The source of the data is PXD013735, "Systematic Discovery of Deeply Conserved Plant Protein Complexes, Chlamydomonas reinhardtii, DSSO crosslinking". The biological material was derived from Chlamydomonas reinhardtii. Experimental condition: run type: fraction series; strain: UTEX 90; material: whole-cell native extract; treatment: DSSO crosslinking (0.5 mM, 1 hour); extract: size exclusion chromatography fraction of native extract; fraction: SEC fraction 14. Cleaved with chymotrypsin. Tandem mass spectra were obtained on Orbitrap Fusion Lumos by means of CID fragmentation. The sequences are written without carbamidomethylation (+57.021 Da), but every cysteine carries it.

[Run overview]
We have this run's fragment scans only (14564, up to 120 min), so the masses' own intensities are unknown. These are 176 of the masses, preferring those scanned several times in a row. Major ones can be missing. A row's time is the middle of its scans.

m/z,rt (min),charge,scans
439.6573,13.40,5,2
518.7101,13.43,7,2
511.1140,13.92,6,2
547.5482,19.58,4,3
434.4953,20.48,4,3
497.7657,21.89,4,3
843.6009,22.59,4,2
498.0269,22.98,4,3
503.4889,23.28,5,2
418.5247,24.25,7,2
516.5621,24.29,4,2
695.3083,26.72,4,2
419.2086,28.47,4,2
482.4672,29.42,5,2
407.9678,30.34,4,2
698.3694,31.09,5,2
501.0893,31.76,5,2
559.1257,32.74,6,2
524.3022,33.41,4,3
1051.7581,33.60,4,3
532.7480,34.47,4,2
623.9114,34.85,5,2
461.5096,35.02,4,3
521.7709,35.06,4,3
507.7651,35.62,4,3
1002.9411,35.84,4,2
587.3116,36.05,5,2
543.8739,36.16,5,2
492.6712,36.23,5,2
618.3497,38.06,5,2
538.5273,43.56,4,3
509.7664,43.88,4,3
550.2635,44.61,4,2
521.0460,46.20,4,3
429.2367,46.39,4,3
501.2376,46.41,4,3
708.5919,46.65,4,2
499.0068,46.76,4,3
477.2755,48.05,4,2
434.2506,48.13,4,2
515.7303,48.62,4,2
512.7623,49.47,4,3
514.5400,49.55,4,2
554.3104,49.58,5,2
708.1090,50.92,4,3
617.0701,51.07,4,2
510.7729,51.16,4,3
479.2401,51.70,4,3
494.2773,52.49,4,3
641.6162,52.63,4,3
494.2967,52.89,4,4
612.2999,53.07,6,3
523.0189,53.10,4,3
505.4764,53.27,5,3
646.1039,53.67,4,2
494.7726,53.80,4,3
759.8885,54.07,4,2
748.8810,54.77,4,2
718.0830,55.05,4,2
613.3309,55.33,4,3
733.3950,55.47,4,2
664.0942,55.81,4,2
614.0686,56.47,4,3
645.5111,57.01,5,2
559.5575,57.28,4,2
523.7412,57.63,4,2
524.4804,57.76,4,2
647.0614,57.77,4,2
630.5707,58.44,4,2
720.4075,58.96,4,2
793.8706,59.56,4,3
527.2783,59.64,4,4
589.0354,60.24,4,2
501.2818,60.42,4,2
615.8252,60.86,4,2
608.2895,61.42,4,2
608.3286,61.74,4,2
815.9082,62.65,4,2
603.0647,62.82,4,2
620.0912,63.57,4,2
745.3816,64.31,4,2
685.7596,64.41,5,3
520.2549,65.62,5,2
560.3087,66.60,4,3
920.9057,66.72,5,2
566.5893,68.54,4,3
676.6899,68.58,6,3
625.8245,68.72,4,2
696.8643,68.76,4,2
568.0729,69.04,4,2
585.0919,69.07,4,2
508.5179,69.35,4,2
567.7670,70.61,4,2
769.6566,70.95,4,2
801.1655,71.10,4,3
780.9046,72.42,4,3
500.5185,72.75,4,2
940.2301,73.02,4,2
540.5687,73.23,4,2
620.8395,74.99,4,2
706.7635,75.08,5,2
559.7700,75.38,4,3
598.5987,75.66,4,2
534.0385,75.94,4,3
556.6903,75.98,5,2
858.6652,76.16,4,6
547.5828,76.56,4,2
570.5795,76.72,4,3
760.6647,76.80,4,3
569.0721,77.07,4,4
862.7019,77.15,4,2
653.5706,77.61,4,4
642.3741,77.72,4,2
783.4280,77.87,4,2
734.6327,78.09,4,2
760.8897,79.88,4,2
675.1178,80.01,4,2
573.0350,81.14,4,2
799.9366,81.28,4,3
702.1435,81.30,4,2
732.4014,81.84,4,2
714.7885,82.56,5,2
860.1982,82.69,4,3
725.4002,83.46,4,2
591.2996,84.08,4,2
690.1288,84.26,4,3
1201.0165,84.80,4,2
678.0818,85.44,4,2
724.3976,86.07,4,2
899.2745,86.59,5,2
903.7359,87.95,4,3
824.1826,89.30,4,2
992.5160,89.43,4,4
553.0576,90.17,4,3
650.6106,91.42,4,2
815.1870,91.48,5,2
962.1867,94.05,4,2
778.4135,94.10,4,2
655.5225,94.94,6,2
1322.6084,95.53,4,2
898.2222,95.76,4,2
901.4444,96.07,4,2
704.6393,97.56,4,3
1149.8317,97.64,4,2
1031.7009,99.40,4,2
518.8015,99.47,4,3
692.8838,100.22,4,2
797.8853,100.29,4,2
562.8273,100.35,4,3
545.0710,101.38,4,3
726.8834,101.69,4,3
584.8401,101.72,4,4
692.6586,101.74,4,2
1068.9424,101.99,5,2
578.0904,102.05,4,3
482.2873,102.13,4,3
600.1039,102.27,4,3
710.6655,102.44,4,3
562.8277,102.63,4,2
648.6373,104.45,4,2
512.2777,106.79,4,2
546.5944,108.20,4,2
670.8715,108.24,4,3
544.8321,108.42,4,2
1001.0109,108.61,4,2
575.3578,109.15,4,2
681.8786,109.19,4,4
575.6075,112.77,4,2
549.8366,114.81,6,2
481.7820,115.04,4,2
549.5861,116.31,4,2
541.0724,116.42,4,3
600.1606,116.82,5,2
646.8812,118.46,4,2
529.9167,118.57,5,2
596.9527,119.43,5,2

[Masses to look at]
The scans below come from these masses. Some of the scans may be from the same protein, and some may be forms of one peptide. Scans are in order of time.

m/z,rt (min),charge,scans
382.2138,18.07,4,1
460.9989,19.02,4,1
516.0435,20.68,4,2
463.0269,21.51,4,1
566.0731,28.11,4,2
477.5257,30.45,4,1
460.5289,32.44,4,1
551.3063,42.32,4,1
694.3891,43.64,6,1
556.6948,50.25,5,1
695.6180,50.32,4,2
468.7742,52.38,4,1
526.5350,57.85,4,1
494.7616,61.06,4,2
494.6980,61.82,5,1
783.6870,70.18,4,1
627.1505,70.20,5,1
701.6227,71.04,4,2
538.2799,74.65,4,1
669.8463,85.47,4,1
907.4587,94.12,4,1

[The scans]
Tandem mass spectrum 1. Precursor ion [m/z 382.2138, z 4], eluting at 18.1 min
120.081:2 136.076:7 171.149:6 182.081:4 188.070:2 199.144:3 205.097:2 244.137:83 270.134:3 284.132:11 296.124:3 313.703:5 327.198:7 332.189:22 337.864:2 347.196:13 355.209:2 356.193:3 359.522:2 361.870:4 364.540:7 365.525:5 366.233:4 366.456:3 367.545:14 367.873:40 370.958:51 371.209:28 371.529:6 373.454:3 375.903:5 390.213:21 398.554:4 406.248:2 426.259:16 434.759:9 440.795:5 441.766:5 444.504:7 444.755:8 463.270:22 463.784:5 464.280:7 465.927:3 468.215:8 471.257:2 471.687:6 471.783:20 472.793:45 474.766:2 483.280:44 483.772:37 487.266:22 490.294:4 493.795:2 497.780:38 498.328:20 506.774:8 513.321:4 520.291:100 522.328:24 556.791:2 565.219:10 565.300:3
Peak annotations:
y1 205.097
y3 390.213
y4 487.266
y4++ 244.137
b7++ 406.248
b8++ 434.759
b9++ 463.270
b10++ 520.291
b10+++ 347.196
b12+++ 398.554
int LRRS 513.321
Best candidate: LLRRSNAGGNPGKW
Reliability: 99%

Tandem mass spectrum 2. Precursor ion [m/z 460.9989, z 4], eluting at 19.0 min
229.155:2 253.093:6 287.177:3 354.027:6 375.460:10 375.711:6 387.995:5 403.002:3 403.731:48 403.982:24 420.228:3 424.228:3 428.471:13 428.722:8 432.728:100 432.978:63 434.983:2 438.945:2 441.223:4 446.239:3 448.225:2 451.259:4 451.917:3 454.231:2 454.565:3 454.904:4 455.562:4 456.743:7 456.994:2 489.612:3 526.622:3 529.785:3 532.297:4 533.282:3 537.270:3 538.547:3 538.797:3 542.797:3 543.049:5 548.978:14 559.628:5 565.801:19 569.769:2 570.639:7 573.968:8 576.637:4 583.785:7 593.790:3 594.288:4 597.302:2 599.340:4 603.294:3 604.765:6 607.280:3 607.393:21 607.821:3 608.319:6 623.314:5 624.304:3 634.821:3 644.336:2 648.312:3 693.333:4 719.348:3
Peak annotations:
y4++ 287.177
y8++ 529.785
y12++++ 403.731
b7++ 456.743
b10++ 634.821
b13+++ 570.639
b7-NH3++ 448.225
y12++++ isotope 403.982
Best candidate: NDQLRREQVERERL
Reliability: 90%

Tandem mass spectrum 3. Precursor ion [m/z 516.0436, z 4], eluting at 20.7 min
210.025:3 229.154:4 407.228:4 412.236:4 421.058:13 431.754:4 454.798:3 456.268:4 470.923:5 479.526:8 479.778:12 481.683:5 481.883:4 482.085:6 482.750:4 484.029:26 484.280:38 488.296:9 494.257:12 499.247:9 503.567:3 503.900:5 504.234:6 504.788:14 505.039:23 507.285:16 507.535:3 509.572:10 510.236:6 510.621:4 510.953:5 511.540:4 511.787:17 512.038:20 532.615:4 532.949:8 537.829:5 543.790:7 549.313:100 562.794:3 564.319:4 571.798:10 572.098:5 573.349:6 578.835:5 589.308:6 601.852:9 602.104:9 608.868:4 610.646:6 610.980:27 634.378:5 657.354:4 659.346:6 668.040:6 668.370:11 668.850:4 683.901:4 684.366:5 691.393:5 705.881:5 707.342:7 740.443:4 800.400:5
Peak annotations:
y10++ 494.257
y11++ 543.790
y13++ 657.354
y14++ 705.881
y14+++ 470.923
b8++ 431.754
b9++ 488.296
b10++ 537.829
b11++ 573.349
b12++ 608.868
b6-NH3 634.378
b9-NH3++ 479.778
precursor-H2O++++ 511.540
precursor-NH3++++ 511.787
precursor-NH3++++ isotope 512.038
Best candidate: RRIPGAPNLVAASGGGRQRQ
Reliability: 90%

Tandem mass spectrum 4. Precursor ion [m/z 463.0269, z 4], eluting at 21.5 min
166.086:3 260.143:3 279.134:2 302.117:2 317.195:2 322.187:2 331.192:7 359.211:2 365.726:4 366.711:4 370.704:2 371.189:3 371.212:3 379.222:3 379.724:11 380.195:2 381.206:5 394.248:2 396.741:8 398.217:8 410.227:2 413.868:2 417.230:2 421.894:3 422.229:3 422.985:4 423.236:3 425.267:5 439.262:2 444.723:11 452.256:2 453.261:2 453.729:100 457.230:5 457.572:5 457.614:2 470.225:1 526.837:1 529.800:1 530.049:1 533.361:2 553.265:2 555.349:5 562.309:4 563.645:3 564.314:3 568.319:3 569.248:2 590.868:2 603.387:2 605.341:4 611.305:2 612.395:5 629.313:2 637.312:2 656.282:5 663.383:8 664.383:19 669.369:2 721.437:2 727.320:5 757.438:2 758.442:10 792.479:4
Peak annotations:
y10++ 526.837
y11++ 555.349
y12++ 590.868
y12+++ 394.248
b7 669.369
b8++ 370.704
b13++ 568.319
Best candidate: RAALEGAAGGIAPKRRAAL
Reliability: 60%

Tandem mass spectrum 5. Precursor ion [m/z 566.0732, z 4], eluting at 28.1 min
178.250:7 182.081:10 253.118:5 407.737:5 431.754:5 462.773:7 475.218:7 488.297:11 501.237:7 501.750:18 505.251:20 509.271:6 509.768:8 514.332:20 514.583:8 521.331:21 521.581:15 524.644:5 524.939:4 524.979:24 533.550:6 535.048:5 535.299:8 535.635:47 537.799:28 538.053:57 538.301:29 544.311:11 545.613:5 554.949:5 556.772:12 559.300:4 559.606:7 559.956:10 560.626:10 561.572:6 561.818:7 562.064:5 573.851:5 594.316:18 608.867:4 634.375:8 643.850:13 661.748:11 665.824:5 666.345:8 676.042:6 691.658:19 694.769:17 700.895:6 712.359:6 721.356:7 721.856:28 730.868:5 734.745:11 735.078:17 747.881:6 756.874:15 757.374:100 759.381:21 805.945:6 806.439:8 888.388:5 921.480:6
Relative to scan 3, this peptide measures about 200.12 Da heavier. The peaks in common include that scan's b8++, b9++ and b12++. Shifted by that mass, divided by the ion's charge: that scan's y10++ to 594.316 (y12++ here), y11++ to 643.850 (y13++ here), y14++ to 805.945 (y16++ here).
Peak annotations:
y12++ 594.316
y13++ 643.850
y16++ 805.945
b8++ 431.754
b9++ 488.297
b12++ 608.867
b17+++ 544.311
b6-NH3 634.375
b15-NH3++ 700.895
precursor-H2O++++ 561.572
precursor-NH3++++ 561.818
precursor-NH3++++ isotope 562.064
Best candidate: RRIPGAPNLVAASGGGRQRQSL
Reliability: 90%

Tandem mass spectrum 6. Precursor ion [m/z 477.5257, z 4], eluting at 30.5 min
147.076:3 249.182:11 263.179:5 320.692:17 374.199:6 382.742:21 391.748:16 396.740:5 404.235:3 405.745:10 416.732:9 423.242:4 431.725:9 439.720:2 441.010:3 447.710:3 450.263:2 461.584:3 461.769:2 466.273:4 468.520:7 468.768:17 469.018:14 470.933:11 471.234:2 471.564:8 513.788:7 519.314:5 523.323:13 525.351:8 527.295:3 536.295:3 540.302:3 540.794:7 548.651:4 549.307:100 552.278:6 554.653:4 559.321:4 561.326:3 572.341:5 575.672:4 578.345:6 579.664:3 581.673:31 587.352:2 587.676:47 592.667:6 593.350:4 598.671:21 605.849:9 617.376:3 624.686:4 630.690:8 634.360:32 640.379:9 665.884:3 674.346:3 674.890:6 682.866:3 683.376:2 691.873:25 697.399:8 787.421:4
Peak annotations:
y1 147.076
y6 559.321
y7 674.346
y10++ 513.788
y11++ 549.307
y12++ 605.849
y12+++ 404.235
y13++ 634.360
y13+++ 423.242
y14++ 691.873
y14+++ 461.584
y17+++ 579.664
y18+++ 598.671
b5 525.351
b5++ 263.179
b6 640.379
b6++ 320.692
b7 697.399
b8++ 405.745
b10++ 519.314
b12++ 617.376
b13++ 674.890
b13+++ 450.263
b17+++ 554.653
b18+++ 587.676
y11-H2O++ 540.302
y11-NH3++ 540.794
y14-H2O++ 682.866
b8-H2O++ 396.740
b13-H2O++ 665.884
Best candidate: LGRVVDGLARPVDGKGAVQ
Reliability: 99%

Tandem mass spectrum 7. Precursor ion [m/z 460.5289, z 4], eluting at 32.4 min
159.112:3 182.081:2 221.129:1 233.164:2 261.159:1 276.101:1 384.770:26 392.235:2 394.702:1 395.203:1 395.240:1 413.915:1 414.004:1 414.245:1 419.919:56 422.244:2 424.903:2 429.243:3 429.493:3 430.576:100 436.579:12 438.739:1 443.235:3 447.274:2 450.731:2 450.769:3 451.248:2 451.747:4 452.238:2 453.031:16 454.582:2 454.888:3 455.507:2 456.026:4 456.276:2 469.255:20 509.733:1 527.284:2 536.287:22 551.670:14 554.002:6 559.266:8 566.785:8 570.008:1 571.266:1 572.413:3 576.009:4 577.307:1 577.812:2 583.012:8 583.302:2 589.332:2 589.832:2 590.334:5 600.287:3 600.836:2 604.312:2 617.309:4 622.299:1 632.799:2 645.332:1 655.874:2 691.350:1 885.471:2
Peak annotations:
y5 572.413
y7++ 384.770
y15+++ 551.670
y15++++ 414.004
b10++ 536.287
b16+++ 570.008
b10-H2O++ 527.284
a2 159.112
precursor-H2O++++ 456.026
precursor-NH3++++ 456.276
Best candidate: SVTKKPDLSDPVLKAKL
Reliability: 90%

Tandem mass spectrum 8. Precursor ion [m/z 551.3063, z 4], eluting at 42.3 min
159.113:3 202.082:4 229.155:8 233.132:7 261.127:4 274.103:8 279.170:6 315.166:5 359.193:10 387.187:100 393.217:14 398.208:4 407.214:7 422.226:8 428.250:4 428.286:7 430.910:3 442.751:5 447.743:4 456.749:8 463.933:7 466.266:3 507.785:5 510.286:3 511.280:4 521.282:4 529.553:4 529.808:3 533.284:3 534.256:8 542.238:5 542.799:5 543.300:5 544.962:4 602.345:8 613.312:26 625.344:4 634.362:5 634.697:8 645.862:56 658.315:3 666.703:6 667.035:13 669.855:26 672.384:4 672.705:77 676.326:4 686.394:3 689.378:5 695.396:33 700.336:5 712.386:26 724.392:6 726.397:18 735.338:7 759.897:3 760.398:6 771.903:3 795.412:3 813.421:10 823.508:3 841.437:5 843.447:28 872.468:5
Peak annotations:
y10++ 602.345
y11++ 645.862
y11+++ 430.910
y12++ 695.396
y12+++ 463.933
y16+++ 634.362
y17+++ 672.705
b6 700.336
b7 813.421
b7++ 407.214
b8++ 456.749
b14++ 771.903
b18+++ 666.703
y12-H2O++ 686.394
b7-H2O 795.412
b7-H2O++ 398.208
b8-H2O++ 447.743
a2 159.113
int QIVS 428.250
y16+++ isotope 634.697
b18+++ isotope 667.035
Best candidate: SVDNRQIVSGSRDKTIKLW
Reliability: 90%

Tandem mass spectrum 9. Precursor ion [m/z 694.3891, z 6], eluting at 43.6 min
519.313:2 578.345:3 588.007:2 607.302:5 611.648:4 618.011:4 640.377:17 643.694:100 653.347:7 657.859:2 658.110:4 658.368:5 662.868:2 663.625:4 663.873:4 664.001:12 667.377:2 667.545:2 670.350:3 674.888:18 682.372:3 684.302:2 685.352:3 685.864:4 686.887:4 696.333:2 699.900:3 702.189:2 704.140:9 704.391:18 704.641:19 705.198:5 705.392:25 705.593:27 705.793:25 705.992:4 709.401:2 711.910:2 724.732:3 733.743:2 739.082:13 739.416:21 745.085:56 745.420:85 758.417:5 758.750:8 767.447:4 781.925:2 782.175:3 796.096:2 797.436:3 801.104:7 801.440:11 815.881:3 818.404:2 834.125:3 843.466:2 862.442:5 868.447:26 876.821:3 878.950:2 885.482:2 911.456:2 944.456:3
Against scan 6, the neutral mass is about 2254.22 Da heavier. The peaks in common include scan 6's b6, b10++ and b13++.
Peak annotations:
y13++ 686.887
y16++ 843.466
y18+++ 643.694
y20+++ 724.732
y21+++ 758.417
y22+++ 801.104
y23+++ 834.125
b6 640.377
b10++ 519.313
b13++ 674.888
b15++ 767.447
b22+++ 745.085
b22+++ isotope 745.420
y21+++ isotope 758.750
y22+++ isotope 801.440
Best candidate: LGRVVDGLARPVDGKGAVQTKDSRAIESPAPGIVARRSVY
Reliability: 90%

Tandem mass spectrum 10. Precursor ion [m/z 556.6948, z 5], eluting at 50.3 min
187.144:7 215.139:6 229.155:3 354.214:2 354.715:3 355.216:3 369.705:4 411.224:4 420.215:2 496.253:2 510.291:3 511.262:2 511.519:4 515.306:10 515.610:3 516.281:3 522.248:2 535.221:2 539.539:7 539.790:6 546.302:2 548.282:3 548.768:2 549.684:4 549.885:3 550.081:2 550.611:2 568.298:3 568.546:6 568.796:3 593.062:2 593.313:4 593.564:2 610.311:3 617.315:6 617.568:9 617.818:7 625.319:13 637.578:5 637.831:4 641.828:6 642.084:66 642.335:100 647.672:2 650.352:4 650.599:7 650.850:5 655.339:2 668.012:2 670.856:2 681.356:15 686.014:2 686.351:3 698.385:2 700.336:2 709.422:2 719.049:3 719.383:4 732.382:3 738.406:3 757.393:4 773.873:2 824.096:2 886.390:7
Peak annotations:
y3 411.224
y4 510.291
y5 625.319
y6 738.406
y6++ 369.705
b2 215.139
b20+++ 681.356
b21+++ 719.049
b22+++ 757.393
b24+++ 824.096
y11-H2O++ 568.298
y11-NH3++ 568.796
b8-NH3++ 420.215
b10-NH3++ 548.768
a2 187.144
b21+++ isotope 719.383
Best candidate: TLVGEEAREQAAKDKSSAAVIDVTKY
Reliability: 60%

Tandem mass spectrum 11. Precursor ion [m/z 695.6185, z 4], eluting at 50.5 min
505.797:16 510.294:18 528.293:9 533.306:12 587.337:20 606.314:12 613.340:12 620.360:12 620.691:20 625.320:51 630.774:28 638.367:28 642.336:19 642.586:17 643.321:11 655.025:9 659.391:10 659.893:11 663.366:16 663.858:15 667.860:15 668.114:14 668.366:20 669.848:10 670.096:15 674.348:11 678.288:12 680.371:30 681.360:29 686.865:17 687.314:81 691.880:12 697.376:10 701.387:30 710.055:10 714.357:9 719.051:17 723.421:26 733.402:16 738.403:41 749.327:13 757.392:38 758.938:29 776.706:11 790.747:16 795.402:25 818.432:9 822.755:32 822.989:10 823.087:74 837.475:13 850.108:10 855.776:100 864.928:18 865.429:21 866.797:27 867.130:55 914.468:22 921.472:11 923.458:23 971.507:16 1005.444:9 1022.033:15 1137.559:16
Peak annotations:
y4 510.294
y5 625.320
y6 738.403
y7 837.475
y23+++ 822.755
y24+++ 855.776
b20+++ 681.360
b21+++ 719.051
b22+++ 757.392
b25+++ 866.797
y23+++ isotope 823.087
b25+++ isotope 867.130
Best candidate: TLVGEEAREQAAKDKSSAAVIDVTKY
Reliability: 90%

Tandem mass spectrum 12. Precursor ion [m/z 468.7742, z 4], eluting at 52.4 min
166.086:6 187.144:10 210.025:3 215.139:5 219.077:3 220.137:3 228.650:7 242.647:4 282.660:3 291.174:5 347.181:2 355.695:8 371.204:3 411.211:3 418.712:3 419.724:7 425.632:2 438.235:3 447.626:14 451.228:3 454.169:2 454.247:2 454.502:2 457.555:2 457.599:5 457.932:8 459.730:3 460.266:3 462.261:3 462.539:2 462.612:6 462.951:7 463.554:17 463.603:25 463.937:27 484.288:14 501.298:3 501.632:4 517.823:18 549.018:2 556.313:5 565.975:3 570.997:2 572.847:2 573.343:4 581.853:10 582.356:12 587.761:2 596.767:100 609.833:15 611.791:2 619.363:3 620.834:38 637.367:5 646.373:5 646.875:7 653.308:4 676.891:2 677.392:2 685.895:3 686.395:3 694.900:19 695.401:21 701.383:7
Peak annotations:
y1 166.086
y9++ 517.823
y10++ 581.853
y11++ 646.373
y12++ 694.900
y12+++ 463.603
y13+++ 501.298
b4 371.204
b5 484.288
b5++ 242.647
b6++ 291.174
b7++ 355.695
b8++ 419.724
y10-NH3++ 573.343
y11-H2O++ 637.367
y12-H2O++ 685.895
b6-NH3++ 282.660
b7-NH3++ 347.181
b8-NH3++ 411.211
y12+++ isotope 463.937
y13+++ isotope 501.632
y10++ isotope 582.356
y11++ isotope 646.875
y12-H2O++ isotope 686.395
y12++ isotope 695.401
Best candidate: GKGQLPEQPVVVKAKFF
Reliability: 90%

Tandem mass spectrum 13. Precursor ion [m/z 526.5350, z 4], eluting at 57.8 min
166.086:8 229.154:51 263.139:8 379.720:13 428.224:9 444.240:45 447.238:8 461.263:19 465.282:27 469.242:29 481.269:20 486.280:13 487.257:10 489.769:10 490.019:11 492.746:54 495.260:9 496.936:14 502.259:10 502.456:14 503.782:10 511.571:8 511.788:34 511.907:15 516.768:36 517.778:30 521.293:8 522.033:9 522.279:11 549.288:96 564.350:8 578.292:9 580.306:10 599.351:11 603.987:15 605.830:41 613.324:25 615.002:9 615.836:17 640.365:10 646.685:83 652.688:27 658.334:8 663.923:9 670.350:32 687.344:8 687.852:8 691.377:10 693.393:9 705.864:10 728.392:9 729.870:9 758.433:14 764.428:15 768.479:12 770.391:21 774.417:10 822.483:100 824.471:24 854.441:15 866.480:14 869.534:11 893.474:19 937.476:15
Peak annotations:
y1 166.086
y5 564.350
y6 693.393
y7 764.428
y8 893.474
y8++ 447.238
y9++ 503.782
b8++ 428.224
b9++ 492.746
b10++ 549.288
b11++ 605.830
b12++ 670.350
b13++ 705.864
b14++ 770.391
b16+++ 580.306
b17+++ 603.987
b18+++ 646.685
y11-H2O++ 615.836
precursor-H2O++++ 522.033
precursor-NH3++++ 522.279
Best candidate: RREAAAAEELIEAEKAAKF
Reliability: 99%

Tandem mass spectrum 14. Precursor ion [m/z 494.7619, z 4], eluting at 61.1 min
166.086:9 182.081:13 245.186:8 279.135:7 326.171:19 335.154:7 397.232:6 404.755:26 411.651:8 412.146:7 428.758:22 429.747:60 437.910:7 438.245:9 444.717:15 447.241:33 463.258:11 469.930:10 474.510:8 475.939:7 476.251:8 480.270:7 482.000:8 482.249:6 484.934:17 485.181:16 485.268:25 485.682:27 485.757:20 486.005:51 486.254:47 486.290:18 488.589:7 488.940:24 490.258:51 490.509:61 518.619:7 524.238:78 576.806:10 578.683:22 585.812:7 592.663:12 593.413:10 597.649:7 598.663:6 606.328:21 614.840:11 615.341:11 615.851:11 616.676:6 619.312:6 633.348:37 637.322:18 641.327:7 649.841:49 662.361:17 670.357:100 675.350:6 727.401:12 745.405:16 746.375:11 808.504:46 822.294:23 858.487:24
Peak annotations:
y4 524.238
y5 637.322
b11++ 606.328
b12++ 670.357
b12+++ 447.241
b13+++ 484.934
b14+++ 518.619
y5-H2O 619.312
precursor-H2O++++ 490.258
precursor-NH3++++ 490.509
b13+++ isotope 485.268
Best candidate: SVRGQIERVADQLTKEM[+15.9949]
Reliability: 65%

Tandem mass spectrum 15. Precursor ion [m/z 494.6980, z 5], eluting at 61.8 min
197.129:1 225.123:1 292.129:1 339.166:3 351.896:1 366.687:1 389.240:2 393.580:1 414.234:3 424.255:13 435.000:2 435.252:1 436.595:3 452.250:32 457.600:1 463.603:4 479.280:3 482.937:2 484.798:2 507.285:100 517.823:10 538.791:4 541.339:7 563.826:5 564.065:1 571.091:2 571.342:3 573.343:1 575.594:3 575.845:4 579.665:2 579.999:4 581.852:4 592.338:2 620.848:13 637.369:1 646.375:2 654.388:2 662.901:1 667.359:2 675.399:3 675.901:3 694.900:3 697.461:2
Against scan 12, the neutral mass is about 597.39 Da heavier. The peaks in common include scan 12's y9++, y10++, y11++, y12++ and y12+++. Shifted by that mass, divided by the ion's charge: that scan's b5++ to 541.339 (b11++ here), b7++ to 654.388 (b13++ here).
Peak annotations:
y9++ 517.823
y10++ 581.852
y11++ 646.375
y12++ 694.900
y12+++ 463.603
b10++ 484.798
b11++ 541.339
b12+++ 393.580
b13++ 654.388
b13+++ 436.595
b14+++ 479.280
y10-NH3++ 573.343
y11-H2O++ 637.369
Best candidate: GISKVLGKGQLPEQPVVVKAKFF
Reliability: 60%

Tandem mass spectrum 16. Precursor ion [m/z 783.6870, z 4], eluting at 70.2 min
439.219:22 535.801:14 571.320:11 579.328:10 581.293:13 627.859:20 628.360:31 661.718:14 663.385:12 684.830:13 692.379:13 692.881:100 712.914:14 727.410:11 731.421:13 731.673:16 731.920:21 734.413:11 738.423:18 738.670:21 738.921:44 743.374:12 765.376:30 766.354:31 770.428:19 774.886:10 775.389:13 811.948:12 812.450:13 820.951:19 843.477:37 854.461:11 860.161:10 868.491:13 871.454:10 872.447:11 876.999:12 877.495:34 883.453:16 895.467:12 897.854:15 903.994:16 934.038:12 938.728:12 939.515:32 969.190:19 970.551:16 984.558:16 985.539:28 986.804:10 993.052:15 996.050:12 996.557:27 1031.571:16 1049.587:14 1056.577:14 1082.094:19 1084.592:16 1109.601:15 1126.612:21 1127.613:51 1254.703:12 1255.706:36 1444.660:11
Peak annotations:
y8 895.467
y15++ 854.461
y16++ 903.994
y17++ 939.515
y18++ 996.050
y19++ 1031.571
y20++ 1082.094
y27+++ 969.190
b10++ 535.801
b11++ 571.320
b12++ 627.859
b13++ 663.385
b14++ 712.914
b15++ 770.428
b16++ 820.951
b17++ 877.495
b18++ 934.038
b25+++ 860.161
b26+++ 897.854
b16-H2O++ 811.948
b17-H2O++ 868.491
b12++ isotope 628.360
b16-H2O++ isotope 812.450
y18++ isotope 996.557
Best candidate: IIGDRQTGKTAIAVDTILNQKGKGVICVY
Reliability: 99%

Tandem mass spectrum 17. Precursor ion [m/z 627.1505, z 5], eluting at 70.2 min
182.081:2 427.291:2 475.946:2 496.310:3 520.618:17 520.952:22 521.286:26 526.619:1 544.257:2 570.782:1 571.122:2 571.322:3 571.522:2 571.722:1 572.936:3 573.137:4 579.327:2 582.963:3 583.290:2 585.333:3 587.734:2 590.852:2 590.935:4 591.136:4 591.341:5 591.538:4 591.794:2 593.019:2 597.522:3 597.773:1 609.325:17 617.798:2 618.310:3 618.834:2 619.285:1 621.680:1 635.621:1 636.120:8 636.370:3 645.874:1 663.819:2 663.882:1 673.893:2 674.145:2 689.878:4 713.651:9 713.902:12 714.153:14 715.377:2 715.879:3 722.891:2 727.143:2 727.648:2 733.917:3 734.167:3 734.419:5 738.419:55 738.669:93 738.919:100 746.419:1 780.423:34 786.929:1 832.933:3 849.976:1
Peak annotations:
y1 182.081
y12++ 689.878
y13++ 746.419
b11++ 571.322
b17+++ 585.333
Best candidate: IIGDRQTGKTAIAVDTILNQKGKGVICVY
Reliability: 60%

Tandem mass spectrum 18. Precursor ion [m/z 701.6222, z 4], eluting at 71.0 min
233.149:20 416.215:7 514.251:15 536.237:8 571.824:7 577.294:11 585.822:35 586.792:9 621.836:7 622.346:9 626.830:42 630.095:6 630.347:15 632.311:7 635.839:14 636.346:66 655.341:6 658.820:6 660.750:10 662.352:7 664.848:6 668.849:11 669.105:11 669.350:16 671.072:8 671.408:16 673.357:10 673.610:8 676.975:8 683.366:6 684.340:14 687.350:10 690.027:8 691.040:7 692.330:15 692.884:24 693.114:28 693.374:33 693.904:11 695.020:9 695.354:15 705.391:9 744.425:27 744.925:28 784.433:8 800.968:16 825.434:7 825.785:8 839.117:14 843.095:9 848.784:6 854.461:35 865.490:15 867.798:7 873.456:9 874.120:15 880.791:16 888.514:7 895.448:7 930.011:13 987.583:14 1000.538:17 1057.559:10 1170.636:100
Peak annotations:
y13++ 693.904
y14++ 744.425
y15++ 800.968
y16++ 865.490
y17++ 930.011
y23+++ 854.461
b11++ 658.820
b16++ 895.448
y14++ isotope 744.925
Best candidate: NQSKEKTEEELTSTIAVERKAVAEL
Reliability: 90%

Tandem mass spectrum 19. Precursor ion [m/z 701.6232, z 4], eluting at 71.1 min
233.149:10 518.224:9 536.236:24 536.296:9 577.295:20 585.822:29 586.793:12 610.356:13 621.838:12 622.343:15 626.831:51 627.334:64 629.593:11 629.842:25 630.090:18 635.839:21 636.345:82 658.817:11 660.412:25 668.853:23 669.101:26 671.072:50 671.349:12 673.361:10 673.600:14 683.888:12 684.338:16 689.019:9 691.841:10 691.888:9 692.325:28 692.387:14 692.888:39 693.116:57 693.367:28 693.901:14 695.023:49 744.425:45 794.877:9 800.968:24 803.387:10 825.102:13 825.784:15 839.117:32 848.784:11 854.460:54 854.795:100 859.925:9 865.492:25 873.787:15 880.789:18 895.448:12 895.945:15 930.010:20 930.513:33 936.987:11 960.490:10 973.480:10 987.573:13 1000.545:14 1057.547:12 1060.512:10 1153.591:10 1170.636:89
Same precursor as scan 18 and at about the same time. Shared peaks include that scan's b11++, b16++, y13++, y14++, y15++, y16++, y17++ and y23+++.
Peak annotations:
y13++ 693.901
y14++ 744.425
y15++ 800.968
y16++ 865.492
y17++ 930.010
y23+++ 854.460
b11++ 658.817
b14++ 803.387
b15++ 859.925
b16++ 895.448
b14-NH3++ 794.877
y23+++ isotope 854.795
b16++ isotope 895.945
y17++ isotope 930.513
Best candidate: NQSKEKTEEELTSTIAVERKAVAEL
Reliability: 90%

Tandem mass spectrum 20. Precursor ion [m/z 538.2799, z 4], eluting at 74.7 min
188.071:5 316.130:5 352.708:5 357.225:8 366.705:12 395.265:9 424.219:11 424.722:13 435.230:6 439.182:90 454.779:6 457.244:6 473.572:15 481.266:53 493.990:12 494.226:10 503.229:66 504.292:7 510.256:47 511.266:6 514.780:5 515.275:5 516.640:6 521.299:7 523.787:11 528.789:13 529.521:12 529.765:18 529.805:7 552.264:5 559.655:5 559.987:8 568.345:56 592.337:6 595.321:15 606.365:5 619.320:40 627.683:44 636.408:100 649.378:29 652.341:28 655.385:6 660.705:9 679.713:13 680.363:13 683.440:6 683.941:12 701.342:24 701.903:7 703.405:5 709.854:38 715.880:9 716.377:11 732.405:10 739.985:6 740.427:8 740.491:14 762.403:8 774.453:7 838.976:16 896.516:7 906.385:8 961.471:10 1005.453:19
Peak annotations:
y7++ 424.722
y8++ 481.266
y10++ 595.321
y11++ 652.341
y11+++ 435.230
y12++ 709.854
y12+++ 473.572
y13+++ 511.266
b3 357.225
b4 504.292
b5 619.320
b6 732.405
b6++ 366.705
b7++ 424.219
b8 961.471
y12-NH3++ 701.342
Best candidate: RSIFDIDNIDIGPERRAY
Reliability: 90%

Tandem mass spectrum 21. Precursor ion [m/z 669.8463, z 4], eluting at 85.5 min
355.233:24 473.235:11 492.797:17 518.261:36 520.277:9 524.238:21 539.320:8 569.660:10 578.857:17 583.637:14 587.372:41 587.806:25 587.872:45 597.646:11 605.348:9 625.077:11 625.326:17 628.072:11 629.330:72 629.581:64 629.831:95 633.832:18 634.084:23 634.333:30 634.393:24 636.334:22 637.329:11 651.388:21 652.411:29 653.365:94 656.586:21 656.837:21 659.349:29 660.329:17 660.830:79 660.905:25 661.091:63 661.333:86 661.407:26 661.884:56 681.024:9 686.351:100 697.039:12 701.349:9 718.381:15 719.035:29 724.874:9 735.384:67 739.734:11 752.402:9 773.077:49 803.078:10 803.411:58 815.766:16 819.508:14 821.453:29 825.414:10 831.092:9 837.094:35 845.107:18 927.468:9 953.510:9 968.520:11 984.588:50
Peak annotations:
y4 524.238
y12++ 724.874
y17+++ 659.349
y18+++ 697.039
y19+++ 735.384
y20+++ 773.077
y21+++ 815.766
y22++++ 633.832
b5 473.235
b7 701.349
b20+++ 718.381
y22++++ isotope 634.084
y22++++ 2nd isotope 634.333
Best candidate: GSSQIDLSVRGQIERVADQLTKEM[+15.9949]
Reliability: 85%

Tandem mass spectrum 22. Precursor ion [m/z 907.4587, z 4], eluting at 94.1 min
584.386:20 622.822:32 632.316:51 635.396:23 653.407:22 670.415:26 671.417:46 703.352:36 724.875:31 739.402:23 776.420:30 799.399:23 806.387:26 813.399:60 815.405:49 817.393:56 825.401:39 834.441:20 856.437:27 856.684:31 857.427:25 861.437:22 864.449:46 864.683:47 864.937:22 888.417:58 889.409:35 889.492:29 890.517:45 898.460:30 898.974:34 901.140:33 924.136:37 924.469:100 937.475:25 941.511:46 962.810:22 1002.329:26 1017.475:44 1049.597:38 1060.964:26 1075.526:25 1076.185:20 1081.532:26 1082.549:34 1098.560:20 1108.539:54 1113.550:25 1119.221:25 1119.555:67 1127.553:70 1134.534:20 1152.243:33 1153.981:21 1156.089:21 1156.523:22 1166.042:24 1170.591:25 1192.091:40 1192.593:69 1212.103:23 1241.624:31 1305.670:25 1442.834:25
Peak annotations:
y5 632.316
y6 703.352
y7 817.393
y9 1017.475
y11++ 622.822
y25+++ 924.136
y29+++ 1081.532
y30+++ 1119.221
y31+++ 1152.243
b8 857.427
b10 1098.560
b22++ 1192.091
b23++ 1241.624
b24++ 1305.670
b26+++ 937.475
y25+++ isotope 924.469
y30+++ isotope 1119.555
b22++ isotope 1192.593
Best candidate: TAVLDELDQLGSEGARRVEVDEVKEANAAAREW
Reliability: 90%

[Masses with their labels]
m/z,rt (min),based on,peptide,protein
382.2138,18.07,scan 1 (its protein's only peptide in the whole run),LLRRSNAGGNPGKW,Nudix hydrolase domain-containing protein (A0A2K3D649) (rests on one peptide)
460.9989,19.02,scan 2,NDQLRREQVERERL,Uncharacterized protein (A0A2K3DPC8)
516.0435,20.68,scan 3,RRIPGAPNLVAASGGGRQRQ,Uncharacterized protein (A0A2K3CPR2)
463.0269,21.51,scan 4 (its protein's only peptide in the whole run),RAALEGAAGGIAPKRRAAL (uncertain),"5'-3' exonuclease domain-containing protein (A0A2K3DZQ4), if the peptide is right (rests on one peptide)"
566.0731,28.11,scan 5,RRIPGAPNLVAASGGGRQRQSL,Uncharacterized protein (A0A2K3CPR2)
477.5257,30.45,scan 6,LGRVVDGLARPVDGKGAVQ,atpA
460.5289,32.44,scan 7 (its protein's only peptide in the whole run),SVTKKPDLSDPVLKAKL,petD (rests on one peptide)
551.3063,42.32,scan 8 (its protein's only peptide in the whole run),SVDNRQIVSGSRDKTIKLW,GBLP (rests on one peptide)
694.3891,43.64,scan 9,LGRVVDGLARPVDGKGAVQTKDSRAIESPAPGIVARRSVY,atpA
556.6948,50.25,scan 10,TLVGEEAREQAAKDKSSAAVIDVTKY (uncertain),"Large ribosomal subunit protein uL15/eL18 domain-containing protein (A8I2T0), if the peptide is right"
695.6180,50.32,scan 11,TLVGEEAREQAAKDKSSAAVIDVTKY,Large ribosomal subunit protein uL15/eL18 domain-containing protein (A8I2T0)
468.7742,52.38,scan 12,GKGQLPEQPVVVKAKFF,Large ribosomal subunit protein uL15/eL18 domain-containing protein (A8I2T0)
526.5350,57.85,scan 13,RREAAAAEELIEAEKAAKF,Uncharacterized protein (A0A2K3DPC8)
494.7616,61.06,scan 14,SVRGQIERVADQLTKEM[+15.9949] (uncertain),"ATPD, if the peptide is right"
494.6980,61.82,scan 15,GISKVLGKGQLPEQPVVVKAKFF (uncertain),"Large ribosomal subunit protein uL15/eL18 domain-containing protein (A8I2T0), if the peptide is right"
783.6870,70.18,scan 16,IIGDRQTGKTAIAVDTILNQKGKGVICVY,atpA
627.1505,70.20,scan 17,IIGDRQTGKTAIAVDTILNQKGKGVICVY (uncertain),"atpA, if the peptide is right"
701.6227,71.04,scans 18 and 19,NQSKEKTEEELTSTIAVERKAVAEL,Uncharacterized protein (A0A2K3DPC8)
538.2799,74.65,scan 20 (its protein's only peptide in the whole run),RSIFDIDNIDIGPERRAY,BTA1 (rests on one peptide)
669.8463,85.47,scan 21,GSSQIDLSVRGQIERVADQLTKEM[+15.9949],ATPD
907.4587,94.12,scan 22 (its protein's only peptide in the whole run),TAVLDELDQLGSEGARRVEVDEVKEANAAAREW,Cyclin-like domain-containing protein (A0A2K3CYT7) (rests on one peptide)

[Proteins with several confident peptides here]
- Scans 2, 13, 18 and 19: 3 peptides of Uncharacterized protein (CHLRE_06g278255v5, A0A2K3DPC8). These scans cover residues 141-154, 281-305 and 373-391 of its 1033 residues.
- Scans 3 and 5: 2 peptides of Uncharacterized protein (CHLRE_17g712300v5, A0A2K3CPR2). These scans cover residues 446-467 of its 995 residues.
- Scans 6, 9 and 16: 3 peptides of ATP synthase subunit alpha, chloroplastic (atpA, P26526). These scans cover residues 105-144 and 168-196 of its 508 residues. Scan 17 may belong here too.
- Scans 11 and 12: 2 peptides of Large ribosomal subunit protein uL15/eL18 domain-containing protein (CHLRE_02g115200v5, A8I2T0). These scans cover residues 80-105 and 112-128 of its 147 residues. Scans 10 and 15 may belong here too.